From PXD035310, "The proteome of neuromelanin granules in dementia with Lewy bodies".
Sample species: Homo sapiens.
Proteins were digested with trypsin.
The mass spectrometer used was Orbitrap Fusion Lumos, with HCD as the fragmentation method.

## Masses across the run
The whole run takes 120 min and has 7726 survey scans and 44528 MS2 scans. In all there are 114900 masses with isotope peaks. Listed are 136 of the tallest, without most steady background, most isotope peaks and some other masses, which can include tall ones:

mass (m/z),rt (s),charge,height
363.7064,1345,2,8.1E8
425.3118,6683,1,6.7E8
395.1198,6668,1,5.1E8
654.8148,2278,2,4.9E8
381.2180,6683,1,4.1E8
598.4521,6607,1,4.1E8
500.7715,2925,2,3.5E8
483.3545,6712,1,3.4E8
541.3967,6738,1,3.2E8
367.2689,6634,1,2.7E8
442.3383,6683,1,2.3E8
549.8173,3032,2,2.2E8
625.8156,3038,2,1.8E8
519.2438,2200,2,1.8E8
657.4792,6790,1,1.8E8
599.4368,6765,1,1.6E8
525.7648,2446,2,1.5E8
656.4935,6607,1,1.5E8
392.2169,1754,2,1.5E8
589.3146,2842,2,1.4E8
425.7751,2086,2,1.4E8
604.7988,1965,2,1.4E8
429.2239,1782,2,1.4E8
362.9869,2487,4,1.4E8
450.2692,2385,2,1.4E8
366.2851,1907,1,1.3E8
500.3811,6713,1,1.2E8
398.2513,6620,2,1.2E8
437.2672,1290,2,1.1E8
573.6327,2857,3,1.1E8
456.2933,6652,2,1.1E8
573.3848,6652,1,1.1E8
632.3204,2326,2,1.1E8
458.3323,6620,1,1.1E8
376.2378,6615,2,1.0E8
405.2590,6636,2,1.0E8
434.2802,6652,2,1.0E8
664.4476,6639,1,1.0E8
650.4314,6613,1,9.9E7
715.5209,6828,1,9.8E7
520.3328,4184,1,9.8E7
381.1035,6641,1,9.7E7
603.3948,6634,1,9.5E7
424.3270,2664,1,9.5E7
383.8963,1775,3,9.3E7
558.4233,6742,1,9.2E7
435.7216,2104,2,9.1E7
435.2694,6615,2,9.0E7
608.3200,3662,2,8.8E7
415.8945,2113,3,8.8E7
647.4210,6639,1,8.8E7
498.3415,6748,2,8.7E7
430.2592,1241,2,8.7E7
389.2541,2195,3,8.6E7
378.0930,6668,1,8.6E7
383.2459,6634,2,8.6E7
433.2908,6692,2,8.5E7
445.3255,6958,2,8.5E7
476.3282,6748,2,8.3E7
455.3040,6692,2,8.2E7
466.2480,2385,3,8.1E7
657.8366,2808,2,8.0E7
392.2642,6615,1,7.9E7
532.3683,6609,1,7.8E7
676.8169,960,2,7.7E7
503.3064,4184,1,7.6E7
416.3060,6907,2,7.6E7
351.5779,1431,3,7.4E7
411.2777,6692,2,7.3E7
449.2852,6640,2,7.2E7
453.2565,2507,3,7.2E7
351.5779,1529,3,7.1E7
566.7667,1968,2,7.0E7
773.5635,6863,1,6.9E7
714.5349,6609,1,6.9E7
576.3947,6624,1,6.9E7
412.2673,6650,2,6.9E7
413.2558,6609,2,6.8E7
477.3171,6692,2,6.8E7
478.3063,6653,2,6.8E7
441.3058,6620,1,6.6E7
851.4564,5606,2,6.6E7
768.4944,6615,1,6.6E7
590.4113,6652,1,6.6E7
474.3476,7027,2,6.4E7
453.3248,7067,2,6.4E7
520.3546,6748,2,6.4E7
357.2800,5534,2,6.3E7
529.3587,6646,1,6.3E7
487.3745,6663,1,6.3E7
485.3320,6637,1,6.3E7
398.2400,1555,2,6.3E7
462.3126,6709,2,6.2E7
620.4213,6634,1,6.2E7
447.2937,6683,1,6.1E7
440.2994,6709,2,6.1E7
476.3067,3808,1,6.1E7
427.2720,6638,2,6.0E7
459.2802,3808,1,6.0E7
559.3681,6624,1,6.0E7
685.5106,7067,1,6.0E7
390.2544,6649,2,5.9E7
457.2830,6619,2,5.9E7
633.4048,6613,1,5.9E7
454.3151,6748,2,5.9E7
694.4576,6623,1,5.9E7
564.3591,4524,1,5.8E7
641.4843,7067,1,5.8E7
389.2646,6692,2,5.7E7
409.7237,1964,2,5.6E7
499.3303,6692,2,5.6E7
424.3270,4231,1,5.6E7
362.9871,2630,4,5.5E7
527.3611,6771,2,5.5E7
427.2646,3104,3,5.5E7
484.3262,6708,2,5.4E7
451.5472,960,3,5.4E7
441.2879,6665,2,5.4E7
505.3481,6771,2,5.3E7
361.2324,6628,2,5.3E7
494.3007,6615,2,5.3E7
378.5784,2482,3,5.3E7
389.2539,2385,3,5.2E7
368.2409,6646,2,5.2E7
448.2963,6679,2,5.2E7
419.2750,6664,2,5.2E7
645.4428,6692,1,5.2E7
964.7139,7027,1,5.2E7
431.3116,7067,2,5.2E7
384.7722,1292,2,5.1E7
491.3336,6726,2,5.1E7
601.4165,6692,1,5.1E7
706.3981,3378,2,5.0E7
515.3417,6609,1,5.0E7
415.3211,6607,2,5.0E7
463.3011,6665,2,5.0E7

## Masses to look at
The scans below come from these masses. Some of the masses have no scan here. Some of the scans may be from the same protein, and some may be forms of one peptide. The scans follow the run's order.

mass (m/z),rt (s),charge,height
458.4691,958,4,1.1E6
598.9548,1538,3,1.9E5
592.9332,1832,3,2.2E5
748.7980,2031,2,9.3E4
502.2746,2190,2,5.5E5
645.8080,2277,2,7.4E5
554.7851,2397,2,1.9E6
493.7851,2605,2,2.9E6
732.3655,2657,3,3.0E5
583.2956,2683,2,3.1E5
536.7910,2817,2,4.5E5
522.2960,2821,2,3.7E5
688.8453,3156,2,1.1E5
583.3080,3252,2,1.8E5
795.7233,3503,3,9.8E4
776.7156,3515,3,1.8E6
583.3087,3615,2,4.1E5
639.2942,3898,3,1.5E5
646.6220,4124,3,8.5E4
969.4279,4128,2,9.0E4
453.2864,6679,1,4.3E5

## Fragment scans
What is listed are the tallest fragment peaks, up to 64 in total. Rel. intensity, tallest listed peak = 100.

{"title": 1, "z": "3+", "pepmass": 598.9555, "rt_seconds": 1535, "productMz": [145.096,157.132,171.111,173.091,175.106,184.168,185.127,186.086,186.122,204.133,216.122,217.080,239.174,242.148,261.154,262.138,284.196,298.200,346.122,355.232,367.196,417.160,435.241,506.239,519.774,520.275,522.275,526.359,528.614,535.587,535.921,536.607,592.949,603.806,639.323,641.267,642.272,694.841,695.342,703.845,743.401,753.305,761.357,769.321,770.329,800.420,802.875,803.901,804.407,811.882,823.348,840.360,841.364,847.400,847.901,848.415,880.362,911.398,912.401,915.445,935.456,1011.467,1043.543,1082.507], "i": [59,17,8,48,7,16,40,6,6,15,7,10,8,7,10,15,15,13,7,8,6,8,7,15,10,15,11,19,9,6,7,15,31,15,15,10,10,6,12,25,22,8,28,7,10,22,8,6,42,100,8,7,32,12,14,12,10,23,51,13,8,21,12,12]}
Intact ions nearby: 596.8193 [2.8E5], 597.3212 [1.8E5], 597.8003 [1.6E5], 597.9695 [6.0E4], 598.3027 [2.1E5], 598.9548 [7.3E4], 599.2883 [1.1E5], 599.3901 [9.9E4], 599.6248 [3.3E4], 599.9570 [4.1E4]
Ion assignments: 204.133 y1, 261.154 y2, 800.420 y7, 915.445 y8, 1043.543 y9, 522.275 y9²⁺, 603.806 y10²⁺, 639.323 y11²⁺, 703.845 y12²⁺, 761.357 y13²⁺, 811.882 y14²⁺, 847.400 y15²⁺, 173.091 b2, 186.122 y1-H2O, 694.841 y12-H2O²⁺, 802.875 y14-H2O²⁺, 145.096 a2, 592.949 precursor-H2O³⁺, 186.086 QG internal, 217.080 TD internal, 242.148 LQ internal, 346.122 TDE internal, 417.160 ATDE internal, 847.901 y15²⁺ isotope
Potential peptides:
1) TATDEAYKDPSNLQGK[+57.0215]	medium, 65%
2) TATDEAYKD[+57.0215]PSNLQGK	very low, 10%
3) something unlisted	very low, 25%
The peaks do not settle the modification site.
Source protein: Spectrin alpha chain, non-erythrocytic 1 (SPTAN1, Q13813), if the peptide is right

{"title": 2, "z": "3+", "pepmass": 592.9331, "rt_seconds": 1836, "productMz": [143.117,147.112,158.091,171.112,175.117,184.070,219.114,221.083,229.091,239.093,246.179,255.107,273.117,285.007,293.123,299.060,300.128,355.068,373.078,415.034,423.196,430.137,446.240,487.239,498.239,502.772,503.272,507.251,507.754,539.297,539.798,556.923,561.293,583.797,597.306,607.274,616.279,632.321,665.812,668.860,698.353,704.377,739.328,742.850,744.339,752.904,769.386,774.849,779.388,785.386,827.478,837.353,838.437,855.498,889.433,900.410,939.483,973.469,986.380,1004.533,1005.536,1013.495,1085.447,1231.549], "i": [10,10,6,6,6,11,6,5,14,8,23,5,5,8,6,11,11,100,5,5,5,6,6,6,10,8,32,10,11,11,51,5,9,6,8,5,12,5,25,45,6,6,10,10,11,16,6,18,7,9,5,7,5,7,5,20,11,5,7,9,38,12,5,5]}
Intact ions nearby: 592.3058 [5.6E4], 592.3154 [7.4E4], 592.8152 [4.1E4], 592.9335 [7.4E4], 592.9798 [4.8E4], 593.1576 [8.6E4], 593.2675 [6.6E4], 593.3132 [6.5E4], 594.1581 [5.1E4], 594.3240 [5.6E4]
Ion assignments: 147.112 y1, 246.179 y2, 632.321 y6, 779.388 y7, 973.469 y9, 487.239 y9²⁺, 1231.549 y11, 616.279 y11²⁺, 665.812 y12²⁺, 739.328 y13²⁺, 774.849 y14²⁺, 229.091 b2, 300.128 b3, 607.274 y11-H2O²⁺, 742.850 y14-CH4SO²⁺, 430.137 b4-NH3
Potential peptides:
1) [+57.0215]-GNAM[+15.9949]VEEGHFAAEDVK	low, 55%
2) something unlisted	low, 45%
Source protein: Spectrin alpha chain, non-erythrocytic 1 (SPTAN1, Q13813), if the peptide is right

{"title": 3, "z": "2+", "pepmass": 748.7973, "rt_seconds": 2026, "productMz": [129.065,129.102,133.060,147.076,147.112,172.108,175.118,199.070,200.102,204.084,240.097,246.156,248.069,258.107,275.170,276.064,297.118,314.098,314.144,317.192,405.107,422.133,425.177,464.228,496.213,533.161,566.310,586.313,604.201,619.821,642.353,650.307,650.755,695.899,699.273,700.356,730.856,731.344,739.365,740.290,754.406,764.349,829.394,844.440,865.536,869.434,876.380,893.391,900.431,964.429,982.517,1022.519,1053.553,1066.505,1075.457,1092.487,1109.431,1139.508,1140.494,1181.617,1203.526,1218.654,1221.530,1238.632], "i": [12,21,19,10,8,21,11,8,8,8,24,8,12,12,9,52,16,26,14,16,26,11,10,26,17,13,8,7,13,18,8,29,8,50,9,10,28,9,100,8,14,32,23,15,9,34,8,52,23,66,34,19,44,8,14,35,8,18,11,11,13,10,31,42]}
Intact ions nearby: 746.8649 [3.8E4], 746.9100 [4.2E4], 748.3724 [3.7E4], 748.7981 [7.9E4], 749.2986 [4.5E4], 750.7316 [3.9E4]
Ion assignments: 175.118 y1, 246.156 y2, 317.192 y3, 464.228 y4, 650.307 y5, 764.349 y6, 893.391 y7, 964.429 y8, 1092.487 y9, 1221.530 y10, 276.064 b2, 405.107 b3, 533.161 b4, 604.201 b5, 700.356 y6-CH4SO, 829.394 y7-CH4SO, 900.431 y8-CH4SO, 1075.457 y9-NH3, 1203.526 y10-H2O, 248.069 a2, 740.290 precursor-NH3²⁺
Potential peptides:
1) DC[+57.0215]EQAENWM[+15.9949]AAR	high, 99%
Source protein: Spectrin alpha chain, non-erythrocytic 1 (SPTAN1, Q13813)

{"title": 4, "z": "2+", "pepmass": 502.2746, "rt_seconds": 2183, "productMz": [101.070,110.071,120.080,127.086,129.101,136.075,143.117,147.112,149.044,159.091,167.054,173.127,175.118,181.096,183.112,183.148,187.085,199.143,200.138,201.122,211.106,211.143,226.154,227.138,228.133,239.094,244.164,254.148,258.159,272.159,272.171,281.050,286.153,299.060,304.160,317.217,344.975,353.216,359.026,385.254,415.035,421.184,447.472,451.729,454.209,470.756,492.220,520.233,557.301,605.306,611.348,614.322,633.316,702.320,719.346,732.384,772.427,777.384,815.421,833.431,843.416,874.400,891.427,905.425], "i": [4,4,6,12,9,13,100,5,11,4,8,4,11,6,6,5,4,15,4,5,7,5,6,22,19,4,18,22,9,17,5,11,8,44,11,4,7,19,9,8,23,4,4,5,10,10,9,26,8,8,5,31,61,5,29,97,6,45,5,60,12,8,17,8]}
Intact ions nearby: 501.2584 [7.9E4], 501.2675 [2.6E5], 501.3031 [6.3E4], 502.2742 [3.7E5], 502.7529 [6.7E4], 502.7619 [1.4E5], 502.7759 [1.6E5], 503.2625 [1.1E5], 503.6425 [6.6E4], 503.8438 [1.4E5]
Ion assignments: 175.118 y1, 304.160 y2, 520.233 y4, 633.316 y5, 732.384 y6, 833.431 y7, 272.159 b2, 815.421 y7-H2O, 254.148 b2-H2O, 353.216 b3-H2O, 143.117 a1, 244.164 a2, 173.127 TV-CO internal, 183.112 TV-H2O internal, 201.122 TV internal
Potential peptides:
1) [+57.0215]-LTVLSEER	fairly high, 85%
2) something unlisted	very low, 15%
Source protein: Spectrin alpha chain, non-erythrocytic 1 (SPTAN1, Q13813)

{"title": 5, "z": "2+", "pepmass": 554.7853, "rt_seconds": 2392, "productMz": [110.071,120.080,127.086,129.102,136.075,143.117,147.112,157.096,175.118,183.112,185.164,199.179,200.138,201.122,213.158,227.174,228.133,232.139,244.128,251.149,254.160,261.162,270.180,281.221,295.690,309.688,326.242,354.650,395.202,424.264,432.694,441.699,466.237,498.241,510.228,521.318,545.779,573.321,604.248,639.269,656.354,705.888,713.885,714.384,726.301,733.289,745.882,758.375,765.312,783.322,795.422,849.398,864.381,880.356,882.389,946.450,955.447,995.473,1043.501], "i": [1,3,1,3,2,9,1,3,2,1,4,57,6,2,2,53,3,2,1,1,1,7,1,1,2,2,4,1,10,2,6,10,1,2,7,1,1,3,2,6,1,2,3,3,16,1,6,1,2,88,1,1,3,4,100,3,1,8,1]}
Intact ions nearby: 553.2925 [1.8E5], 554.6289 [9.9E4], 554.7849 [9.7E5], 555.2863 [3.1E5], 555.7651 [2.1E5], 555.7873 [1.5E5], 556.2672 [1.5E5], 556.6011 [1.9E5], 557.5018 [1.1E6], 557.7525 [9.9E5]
Ion assignments: 175.118 y1, 232.139 y2, 395.202 y3, 510.228 y4, 639.269 y5, 726.301 y6, 783.322 y7, 882.389 y8, 441.699 y8²⁺, 995.473 y9, 498.241 y9²⁺, 227.174 b2, 326.242 b3, 354.650 y6-H2O²⁺, 765.312 y7-H2O, 864.381 y8-H2O, 432.694 y8-H2O²⁺, 199.179 a2, 545.779 precursor-H2O²⁺, 129.102 VG-CO internal, 157.096 VG internal, 185.164 LV-CO internal, 213.158 LV internal, 244.128 VGS internal, 270.180 LVG internal, 136.075 imm Y
Potential peptides:
1) LLVGSEDYGR	high, 99%
Source protein: Spectrin alpha chain, non-erythrocytic 1 (SPTAN1, Q13813)

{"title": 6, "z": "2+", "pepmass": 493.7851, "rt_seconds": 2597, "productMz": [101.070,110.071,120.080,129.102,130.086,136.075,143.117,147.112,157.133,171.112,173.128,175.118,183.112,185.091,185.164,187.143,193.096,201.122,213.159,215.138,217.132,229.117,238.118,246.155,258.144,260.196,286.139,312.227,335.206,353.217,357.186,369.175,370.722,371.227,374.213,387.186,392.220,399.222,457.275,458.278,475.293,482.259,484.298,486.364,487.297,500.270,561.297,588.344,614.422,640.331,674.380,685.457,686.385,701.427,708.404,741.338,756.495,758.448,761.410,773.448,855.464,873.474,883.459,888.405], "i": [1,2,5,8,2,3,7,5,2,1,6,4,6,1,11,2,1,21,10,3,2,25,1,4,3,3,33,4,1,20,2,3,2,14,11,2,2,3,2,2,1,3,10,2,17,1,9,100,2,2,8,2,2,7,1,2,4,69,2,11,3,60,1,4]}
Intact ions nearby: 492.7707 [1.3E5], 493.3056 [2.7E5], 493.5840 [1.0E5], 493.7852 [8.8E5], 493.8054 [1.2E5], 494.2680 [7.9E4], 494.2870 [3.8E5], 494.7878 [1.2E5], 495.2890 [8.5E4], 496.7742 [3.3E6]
Ion assignments: 175.118 y1, 246.155 y2, 374.213 y3, 487.297 y4, 588.344 y5, 701.427 y6, 758.448 y7, 873.474 y8, 229.117 b2, 286.139 b3, 399.222 b4, 500.270 b5, 357.186 y3-NH3, 370.722 y7-H2O²⁺, 855.464 y8-H2O, 482.259 b5-H2O, 201.122 a2, 258.144 a3, 371.227 a4, 143.117 GI-CO internal, 171.112 GI internal, 187.143 IT-CO internal, 215.138 IT internal, 387.186 DGIT internal, 101.070 imm Q
Potential peptides:
1) IDGITIQAR	high, 99%
Source protein: Spectrin alpha chain, non-erythrocytic 1 (SPTAN1, Q13813)
Likely also present: LVVLGSGGVGK, 2+, precursor 493.31. Ions: 147.112 y1, 213.159 b2, 312.227 b3, 561.297 y7, 674.380 y8, 773.448 y9

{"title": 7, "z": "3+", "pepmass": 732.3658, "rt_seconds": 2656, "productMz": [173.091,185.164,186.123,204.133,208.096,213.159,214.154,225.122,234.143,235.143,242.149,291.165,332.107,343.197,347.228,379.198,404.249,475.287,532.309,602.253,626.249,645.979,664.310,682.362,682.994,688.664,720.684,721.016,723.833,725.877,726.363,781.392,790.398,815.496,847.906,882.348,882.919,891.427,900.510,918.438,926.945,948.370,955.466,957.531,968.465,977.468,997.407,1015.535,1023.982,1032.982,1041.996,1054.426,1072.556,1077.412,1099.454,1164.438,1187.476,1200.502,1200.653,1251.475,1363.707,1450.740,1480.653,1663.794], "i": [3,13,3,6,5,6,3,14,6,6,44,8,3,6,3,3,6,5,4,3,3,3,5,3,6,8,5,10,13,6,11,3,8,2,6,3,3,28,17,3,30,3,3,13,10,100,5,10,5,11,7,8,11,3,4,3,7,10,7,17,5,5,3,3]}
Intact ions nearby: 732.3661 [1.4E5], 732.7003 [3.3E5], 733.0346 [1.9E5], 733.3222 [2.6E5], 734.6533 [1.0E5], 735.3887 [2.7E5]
Ion assignments: none made
Potential peptides: not identified

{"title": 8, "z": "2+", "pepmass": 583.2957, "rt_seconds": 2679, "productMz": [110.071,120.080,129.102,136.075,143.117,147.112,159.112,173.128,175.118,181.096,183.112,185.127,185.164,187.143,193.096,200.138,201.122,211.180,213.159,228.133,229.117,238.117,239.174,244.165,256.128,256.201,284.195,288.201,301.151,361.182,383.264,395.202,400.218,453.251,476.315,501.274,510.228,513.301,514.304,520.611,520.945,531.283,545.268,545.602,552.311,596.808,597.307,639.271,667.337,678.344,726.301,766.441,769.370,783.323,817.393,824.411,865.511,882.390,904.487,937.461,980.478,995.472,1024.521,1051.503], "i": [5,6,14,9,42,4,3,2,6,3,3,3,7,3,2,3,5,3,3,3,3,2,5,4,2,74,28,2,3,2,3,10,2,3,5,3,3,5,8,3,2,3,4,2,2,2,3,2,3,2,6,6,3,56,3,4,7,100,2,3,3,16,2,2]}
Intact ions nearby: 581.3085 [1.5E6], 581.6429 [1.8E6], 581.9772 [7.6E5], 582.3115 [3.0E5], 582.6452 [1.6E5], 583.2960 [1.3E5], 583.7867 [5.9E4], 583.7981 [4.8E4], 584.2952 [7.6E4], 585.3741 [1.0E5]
Against scan 5, this peptide measures about 57.02 Da heavier. Shared peaks include scan 5's y1, y3, y4, y5, y6, y7, y8 and y9. Shifted by that mass: that scan's b2 to 284.195, b3 to 383.264.
Ion assignments: 175.118 y1, 395.202 y3, 510.228 y4, 639.271 y5, 726.301 y6, 783.323 y7, 882.390 y8, 995.472 y9, 284.195 b2, 383.264 b3, 143.117 a1, 256.201 a2, 185.164 LV-CO internal, 213.159 LV internal, 136.075 imm Y
Potential peptides:
1) [+57.0215]-LLVGSEDYGR	fairly high, 85%
2) something unlisted	very low, 15%
Source protein: Spectrin alpha chain, non-erythrocytic 1 (SPTAN1, Q13813)

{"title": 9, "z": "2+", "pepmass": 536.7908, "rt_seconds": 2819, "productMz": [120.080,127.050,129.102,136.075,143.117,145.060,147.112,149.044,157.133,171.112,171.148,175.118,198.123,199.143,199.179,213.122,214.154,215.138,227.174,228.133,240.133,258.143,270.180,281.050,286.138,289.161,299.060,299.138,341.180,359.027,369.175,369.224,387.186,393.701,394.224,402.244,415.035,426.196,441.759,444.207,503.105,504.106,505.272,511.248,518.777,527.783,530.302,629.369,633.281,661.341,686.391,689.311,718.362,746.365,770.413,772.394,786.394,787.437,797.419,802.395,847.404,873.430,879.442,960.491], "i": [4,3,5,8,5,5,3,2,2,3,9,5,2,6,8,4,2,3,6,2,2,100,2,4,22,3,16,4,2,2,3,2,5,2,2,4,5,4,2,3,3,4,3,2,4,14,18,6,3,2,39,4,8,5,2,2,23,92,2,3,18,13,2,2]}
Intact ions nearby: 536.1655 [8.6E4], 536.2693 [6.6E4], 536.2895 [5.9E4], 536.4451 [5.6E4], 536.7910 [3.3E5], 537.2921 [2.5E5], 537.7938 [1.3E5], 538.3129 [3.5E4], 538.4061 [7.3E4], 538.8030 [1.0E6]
Ion assignments: 175.118 y1, 402.244 y3, 530.302 y4, 629.369 y5, 686.391 y6, 787.437 y7, 394.224 y7²⁺, 286.138 b2, 387.186 b3, 444.207 b4, 770.413 y7-NH3, 441.759 y8-H2O²⁺, 369.175 b3-H2O, 426.196 b4-H2O, 145.060 a1, 258.143 a2, 527.783 precursor-H2O²⁺, 215.138 LT internal, 228.133 VQ internal
Potential peptides:
1) [+57.0215]-DLTGVQNLR	low, 60%
2) D[+57.0215]LTGVQNLR	very low, 10%
3) something unlisted	very low, 30%
The peaks do not settle the modification site.
Source protein: Spectrin alpha chain, non-erythrocytic 1 (SPTAN1, Q13813), if the peptide is right

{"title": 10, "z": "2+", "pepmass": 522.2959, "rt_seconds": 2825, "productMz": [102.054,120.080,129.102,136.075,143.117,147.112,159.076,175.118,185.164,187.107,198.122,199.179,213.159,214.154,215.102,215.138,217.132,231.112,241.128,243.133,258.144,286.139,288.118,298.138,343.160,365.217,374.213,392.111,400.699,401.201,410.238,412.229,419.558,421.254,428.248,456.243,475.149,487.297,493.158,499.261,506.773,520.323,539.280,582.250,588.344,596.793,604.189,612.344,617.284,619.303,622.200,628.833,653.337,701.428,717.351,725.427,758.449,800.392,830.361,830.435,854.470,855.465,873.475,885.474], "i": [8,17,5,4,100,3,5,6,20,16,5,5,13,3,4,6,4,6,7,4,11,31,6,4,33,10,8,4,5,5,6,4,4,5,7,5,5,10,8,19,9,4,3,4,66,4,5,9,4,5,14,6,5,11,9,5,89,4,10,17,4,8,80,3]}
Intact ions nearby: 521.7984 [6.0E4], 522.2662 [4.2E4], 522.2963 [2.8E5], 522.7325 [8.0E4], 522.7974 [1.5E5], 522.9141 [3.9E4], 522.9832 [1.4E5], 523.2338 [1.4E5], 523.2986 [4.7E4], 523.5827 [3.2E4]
Relative to scan 6, this peptide measures about 57.02 Da heavier. Recurring here: scan 6's y1, y3, y4, y5, y6, y7 and y8. Shifted by that mass: that scan's b2 to 286.139, b3 to 343.160, b4 to 456.243.
Ion assignments: 175.118 y1, 374.213 y3, 487.297 y4, 588.344 y5, 701.428 y6, 758.449 y7, 873.475 y8, 286.139 b2, 343.160 b3, 456.243 b4, 855.465 y8-H2O, 539.280 b5-H2O, 143.117 a1, 258.144 a2, 428.248 a4, 215.138 IT internal
Potential peptides:
1) [+57.0215]-IDGITIQAR	fairly high, 85%
2) something unlisted	very low, 15%
Source protein: Spectrin alpha chain, non-erythrocytic 1 (SPTAN1, Q13813)

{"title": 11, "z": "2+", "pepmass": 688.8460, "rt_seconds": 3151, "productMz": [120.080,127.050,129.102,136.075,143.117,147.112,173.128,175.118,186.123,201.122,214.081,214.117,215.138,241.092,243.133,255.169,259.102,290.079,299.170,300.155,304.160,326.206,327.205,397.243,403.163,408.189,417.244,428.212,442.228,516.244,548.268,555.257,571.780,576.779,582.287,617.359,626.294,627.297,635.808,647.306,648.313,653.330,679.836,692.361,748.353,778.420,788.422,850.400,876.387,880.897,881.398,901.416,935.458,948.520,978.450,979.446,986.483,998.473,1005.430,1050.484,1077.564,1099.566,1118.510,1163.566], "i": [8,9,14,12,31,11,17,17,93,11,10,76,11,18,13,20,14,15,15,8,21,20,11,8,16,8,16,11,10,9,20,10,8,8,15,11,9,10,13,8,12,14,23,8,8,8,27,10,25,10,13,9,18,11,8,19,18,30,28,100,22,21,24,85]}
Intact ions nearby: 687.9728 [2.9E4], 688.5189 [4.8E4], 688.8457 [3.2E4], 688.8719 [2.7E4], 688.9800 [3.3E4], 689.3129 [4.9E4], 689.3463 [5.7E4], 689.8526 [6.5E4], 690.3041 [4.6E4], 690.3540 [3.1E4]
Ion assignments: 175.118 y1, 304.160 y2, 417.244 y3, 617.359 y5, 788.422 y7, 935.458 y8, 1050.484 y9, 1163.566 y10, 582.287 y10²⁺, 214.117 b2, 327.205 b3, 442.228 b4, 986.483 y9-CH4SO, 1099.566 y10-CH4SO, 186.123 a2, 679.836 precursor-H2O²⁺, 173.128 SL-CO internal, 201.122 SL internal, 215.138 IE-CO internal, 241.092 GNS-H2O internal, 243.133 IE internal, 259.102 GNS internal
Potential peptides:
1) [+57.0215]-GVIDM[+15.9949]GNSLIER	medium, 65%
2) something unlisted	very low, 35%
Source protein: Spectrin alpha chain, non-erythrocytic 1 (SPTAN1, Q13813), if the peptide is right

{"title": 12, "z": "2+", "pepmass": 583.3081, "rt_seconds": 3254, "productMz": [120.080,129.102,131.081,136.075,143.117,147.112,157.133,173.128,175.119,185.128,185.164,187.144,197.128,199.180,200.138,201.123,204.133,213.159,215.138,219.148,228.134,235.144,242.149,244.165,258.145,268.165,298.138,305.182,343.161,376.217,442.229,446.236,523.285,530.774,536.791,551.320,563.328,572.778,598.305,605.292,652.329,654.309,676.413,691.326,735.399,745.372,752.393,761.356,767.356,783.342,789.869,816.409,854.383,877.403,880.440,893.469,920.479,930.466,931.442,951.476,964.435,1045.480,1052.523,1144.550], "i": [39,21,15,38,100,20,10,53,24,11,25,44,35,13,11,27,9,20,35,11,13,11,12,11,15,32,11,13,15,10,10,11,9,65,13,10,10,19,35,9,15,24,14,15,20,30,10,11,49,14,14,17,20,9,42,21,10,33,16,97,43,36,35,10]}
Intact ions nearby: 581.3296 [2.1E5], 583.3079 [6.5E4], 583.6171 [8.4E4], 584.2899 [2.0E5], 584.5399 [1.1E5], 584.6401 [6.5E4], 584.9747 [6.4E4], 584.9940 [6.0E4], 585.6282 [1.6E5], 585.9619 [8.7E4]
Ion assignments: none made
Potential peptides: not identified

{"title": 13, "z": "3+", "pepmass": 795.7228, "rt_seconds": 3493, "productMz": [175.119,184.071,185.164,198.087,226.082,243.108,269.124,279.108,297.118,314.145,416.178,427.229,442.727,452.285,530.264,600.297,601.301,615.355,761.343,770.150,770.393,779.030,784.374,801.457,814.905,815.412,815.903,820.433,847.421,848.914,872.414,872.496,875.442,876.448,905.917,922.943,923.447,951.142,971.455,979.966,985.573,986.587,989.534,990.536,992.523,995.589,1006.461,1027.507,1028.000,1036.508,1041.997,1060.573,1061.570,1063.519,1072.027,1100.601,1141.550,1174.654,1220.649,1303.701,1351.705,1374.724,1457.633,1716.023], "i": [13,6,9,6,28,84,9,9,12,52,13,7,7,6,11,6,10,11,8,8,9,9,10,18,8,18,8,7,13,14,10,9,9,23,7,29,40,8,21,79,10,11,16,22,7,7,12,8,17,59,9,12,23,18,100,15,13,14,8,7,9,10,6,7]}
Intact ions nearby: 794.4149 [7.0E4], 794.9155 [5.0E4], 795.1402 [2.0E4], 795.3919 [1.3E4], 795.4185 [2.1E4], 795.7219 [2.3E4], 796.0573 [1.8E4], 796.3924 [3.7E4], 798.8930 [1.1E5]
Ion assignments: 175.119 y1, 615.355 y5, 801.457 y7, 872.496 y8, 985.573 y9, 1100.601 y10, 1351.705 y12, 814.905 y14²⁺, 872.414 y15²⁺, 922.943 y16²⁺, 979.966 y17²⁺, 1036.508 y18²⁺, 1072.027 y19²⁺, 243.108 b2, 314.145 b3, 427.229 b4, 1041.997 b19²⁺, 971.455 y17-NH3²⁺, 1027.507 y18-H2O²⁺, 1028.000 y18-NH3²⁺, 1063.519 y19-NH3²⁺, 226.082 b2-NH3, 297.118 b3-NH3, 923.447 y16²⁺ isotope
Potential peptides:
1) NQALNTDNYGH[+57.0215]DLASVQALQR	medium, 70%
2) something unlisted	very low, 30%
Source protein: Spectrin alpha chain, non-erythrocytic 1 (SPTAN1, Q13813), if the peptide is right

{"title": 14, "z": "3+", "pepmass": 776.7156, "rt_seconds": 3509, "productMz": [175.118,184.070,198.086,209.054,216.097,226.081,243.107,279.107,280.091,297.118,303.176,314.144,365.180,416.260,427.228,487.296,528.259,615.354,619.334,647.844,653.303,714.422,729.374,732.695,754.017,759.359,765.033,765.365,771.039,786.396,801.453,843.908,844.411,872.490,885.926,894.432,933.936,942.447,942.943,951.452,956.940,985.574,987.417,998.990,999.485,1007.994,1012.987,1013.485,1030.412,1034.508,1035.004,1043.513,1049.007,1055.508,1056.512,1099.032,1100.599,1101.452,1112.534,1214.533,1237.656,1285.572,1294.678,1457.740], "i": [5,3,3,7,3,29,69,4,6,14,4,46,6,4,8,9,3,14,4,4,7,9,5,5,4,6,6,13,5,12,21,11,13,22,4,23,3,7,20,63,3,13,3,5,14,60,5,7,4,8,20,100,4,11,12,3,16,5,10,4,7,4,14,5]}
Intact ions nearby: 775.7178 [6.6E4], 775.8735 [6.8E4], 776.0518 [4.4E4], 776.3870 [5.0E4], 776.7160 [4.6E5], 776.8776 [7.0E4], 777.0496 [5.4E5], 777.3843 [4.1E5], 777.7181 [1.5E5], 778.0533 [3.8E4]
Ion assignments: 175.118 y1, 303.176 y2, 416.260 y3, 487.296 y4, 615.354 y5, 714.422 y6, 801.453 y7, 872.490 y8, 985.574 y9, 1100.599 y10, 1237.656 y11, 619.334 y11²⁺, 1294.678 y12, 647.844 y12²⁺, 1457.740 y13, 729.374 y13²⁺, 786.396 y14²⁺, 843.908 y15²⁺, 894.432 y16²⁺, 951.452 y17²⁺, 1007.994 y18²⁺, 1043.513 y19²⁺, 243.107 b2, 314.144 b3, 427.228 b4, 956.940 b18²⁺, 1013.485 b19²⁺, 885.926 y16-NH3²⁺, 942.447 y17-H2O²⁺, 942.943 y17-NH3²⁺, 998.990 y18-H2O²⁺, 999.485 y18-NH3²⁺, 1034.508 y19-H2O²⁺, 1035.004 y19-NH3²⁺, 1099.032 y20-NH3²⁺, 226.081 b2-NH3, 297.118 b3-NH3, 771.039 precursor-NH3³⁺, 198.086 NT-H2O internal, 216.097 NT internal, 844.411 y15²⁺ isotope
Potential peptides:
1) NQALNTDNYGHDLASVQALQR	high, 99%
Source protein: Spectrin alpha chain, non-erythrocytic 1 (SPTAN1, Q13813)

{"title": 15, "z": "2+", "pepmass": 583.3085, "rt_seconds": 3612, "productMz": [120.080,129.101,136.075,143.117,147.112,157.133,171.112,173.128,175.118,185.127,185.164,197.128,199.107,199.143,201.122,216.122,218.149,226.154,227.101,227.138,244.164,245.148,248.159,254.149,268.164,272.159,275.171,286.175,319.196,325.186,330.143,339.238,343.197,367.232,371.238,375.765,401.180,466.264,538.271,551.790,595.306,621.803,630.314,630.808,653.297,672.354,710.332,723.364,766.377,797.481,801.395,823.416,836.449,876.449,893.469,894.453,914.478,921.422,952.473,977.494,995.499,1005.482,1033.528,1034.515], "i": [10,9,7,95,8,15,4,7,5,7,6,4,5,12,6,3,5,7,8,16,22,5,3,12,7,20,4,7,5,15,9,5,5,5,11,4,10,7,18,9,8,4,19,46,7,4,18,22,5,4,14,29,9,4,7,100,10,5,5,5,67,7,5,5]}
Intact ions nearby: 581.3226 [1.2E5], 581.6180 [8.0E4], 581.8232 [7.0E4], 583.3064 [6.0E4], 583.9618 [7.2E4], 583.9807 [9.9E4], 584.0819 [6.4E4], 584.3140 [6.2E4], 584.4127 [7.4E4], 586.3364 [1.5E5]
Ion assignments: 147.112 y1, 248.159 y2, 319.196 y3, 466.264 y4, 595.306 y5, 710.332 y6, 823.416 y7, 894.453 y8, 995.499 y9, 171.112 b1, 272.159 b2, 343.197 b3, 129.101 y1-H2O, 876.449 y8-H2O, 977.494 y9-H2O, 254.149 b2-H2O, 325.186 b3-H2O, 143.117 a1, 244.164 a2, 157.133 AL-CO internal, 185.127 AL internal, 268.164 TAL-H2O internal, 286.175 TAL internal, 120.080 imm F
Potential peptides:
1) [+57.0215]-ITALDEFATK	medium, 70%
2) something unlisted	very low, 30%
Source protein: Spectrin alpha chain, non-erythrocytic 1 (SPTAN1, Q13813), if the peptide is right

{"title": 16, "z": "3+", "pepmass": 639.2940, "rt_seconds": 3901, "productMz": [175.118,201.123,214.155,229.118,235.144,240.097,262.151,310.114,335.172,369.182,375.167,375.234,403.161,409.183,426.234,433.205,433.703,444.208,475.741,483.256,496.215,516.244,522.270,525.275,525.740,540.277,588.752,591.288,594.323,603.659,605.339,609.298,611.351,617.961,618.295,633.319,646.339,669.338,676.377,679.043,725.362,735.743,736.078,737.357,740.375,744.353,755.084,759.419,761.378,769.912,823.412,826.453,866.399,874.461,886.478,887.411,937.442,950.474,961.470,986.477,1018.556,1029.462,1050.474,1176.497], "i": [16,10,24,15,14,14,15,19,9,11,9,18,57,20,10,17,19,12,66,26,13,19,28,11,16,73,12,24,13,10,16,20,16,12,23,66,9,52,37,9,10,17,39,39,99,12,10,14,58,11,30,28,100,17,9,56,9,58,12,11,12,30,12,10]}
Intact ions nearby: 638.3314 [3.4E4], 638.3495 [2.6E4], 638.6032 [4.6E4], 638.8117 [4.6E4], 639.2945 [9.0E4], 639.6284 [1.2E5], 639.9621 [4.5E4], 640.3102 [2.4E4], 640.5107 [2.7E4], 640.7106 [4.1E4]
Ion assignments: 175.118 y1, 262.151 y2, 375.234 y3, 522.270 y4, 669.338 y5, 335.172 y5²⁺, 740.375 y6, 887.411 y7, 444.208 y7²⁺, 1050.474 y8, 525.740 y8²⁺, 310.114 b3, 409.183 b4, 496.215 b5, 609.298 b6, 737.357 b7, 369.182 b7²⁺, 866.399 b8, 433.703 b8²⁺, 1029.462 b9, 1176.497 b10, 588.752 b10²⁺, 605.339 y5-CH4SO, 676.377 y6-CH4SO, 823.412 y7-CH4SO, 986.477 y8-CH4SO, 591.288 b6-H2O, 617.961 precursor-CH4SO³⁺, 201.123 SL internal, 618.295 precursor-CH4SO³⁺ isotope
Potential peptides:
1) DGHVSLQEYM[+15.9949]AFM[+15.9949]ISR	high, 99%
Source protein: Spectrin alpha chain, non-erythrocytic 1 (SPTAN1, Q13813)

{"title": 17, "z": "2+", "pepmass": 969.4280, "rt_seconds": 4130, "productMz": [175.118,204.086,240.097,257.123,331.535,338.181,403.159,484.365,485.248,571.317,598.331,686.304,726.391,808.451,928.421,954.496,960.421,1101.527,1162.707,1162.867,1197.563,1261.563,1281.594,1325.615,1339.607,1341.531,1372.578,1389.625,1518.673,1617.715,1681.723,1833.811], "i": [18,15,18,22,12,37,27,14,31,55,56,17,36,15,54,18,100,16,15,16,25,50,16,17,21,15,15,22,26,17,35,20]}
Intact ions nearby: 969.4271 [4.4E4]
Ion assignments: 175.118 y1, 338.181 y2, 485.248 y3, 598.331 y4, 726.391 y5, 954.496 y7, 1101.527 y8, 1261.563 y9, 1389.625 y10, 1518.673 y11, 1681.723 y12, 257.123 b2, 1197.563 y9-CH4SO, 1325.615 y10-CH4SO, 686.304 y10-H2O²⁺, 240.097 b2-NH3, 403.159 b3-NH3, 960.421 precursor-H2O²⁺
Potential peptides:
1) QQYEQC[+57.0215]M[+15.9949]DLQLFYR	high, 99%
Source protein: Spectrin alpha chain, non-erythrocytic 1 (SPTAN1, Q13813)

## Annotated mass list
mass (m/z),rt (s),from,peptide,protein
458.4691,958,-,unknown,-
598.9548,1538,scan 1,TATDEAYKDPSNLQGK[+57.0215] (uncertain),"SPTAN1, if the peptide is right"
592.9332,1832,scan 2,[+57.0215]-GNAM[+15.9949]VEEGHFAAEDVK (uncertain),"SPTAN1, if the peptide is right"
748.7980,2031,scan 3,DC[+57.0215]EQAENWM[+15.9949]AAR,SPTAN1
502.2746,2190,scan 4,[+57.0215]-LTVLSEER,SPTAN1
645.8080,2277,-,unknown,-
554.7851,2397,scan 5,LLVGSEDYGR,SPTAN1
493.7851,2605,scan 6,IDGITIQAR,SPTAN1
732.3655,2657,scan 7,unknown,-
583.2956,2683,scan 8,[+57.0215]-LLVGSEDYGR,SPTAN1
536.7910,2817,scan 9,[+57.0215]-DLTGVQNLR (uncertain),"SPTAN1, if the peptide is right"
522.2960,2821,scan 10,[+57.0215]-IDGITIQAR,SPTAN1
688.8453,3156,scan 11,[+57.0215]-GVIDM[+15.9949]GNSLIER (uncertain),"SPTAN1, if the peptide is right"
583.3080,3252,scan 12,unknown,-
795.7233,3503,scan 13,NQALNTDNYGH[+57.0215]DLASVQALQR (uncertain),"SPTAN1, if the peptide is right"
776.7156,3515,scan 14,NQALNTDNYGHDLASVQALQR,SPTAN1
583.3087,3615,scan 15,[+57.0215]-ITALDEFATK (uncertain),"SPTAN1, if the peptide is right"
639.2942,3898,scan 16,DGHVSLQEYM[+15.9949]AFM[+15.9949]ISR,SPTAN1
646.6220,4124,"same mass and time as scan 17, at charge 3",QQYEQC[+57.0215]M[+15.9949]DLQLFYR,SPTAN1
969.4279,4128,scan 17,QQYEQC[+57.0215]M[+15.9949]DLQLFYR,SPTAN1
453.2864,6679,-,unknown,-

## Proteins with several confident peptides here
- Scans 3, 4, 5, 6, 8, 10, 14, 16 and 17: 7 peptides of Spectrin alpha chain, non-erythrocytic 1 (SPTAN1, Q13813). These scans cover residues 442-449, 461-474, 734-742, 1253-1273, 1453-1464, 1785-1794 and 2383-2398 of its 2472 residues. Scans 1, 2, 9, 11, 13 and 15 may belong here too.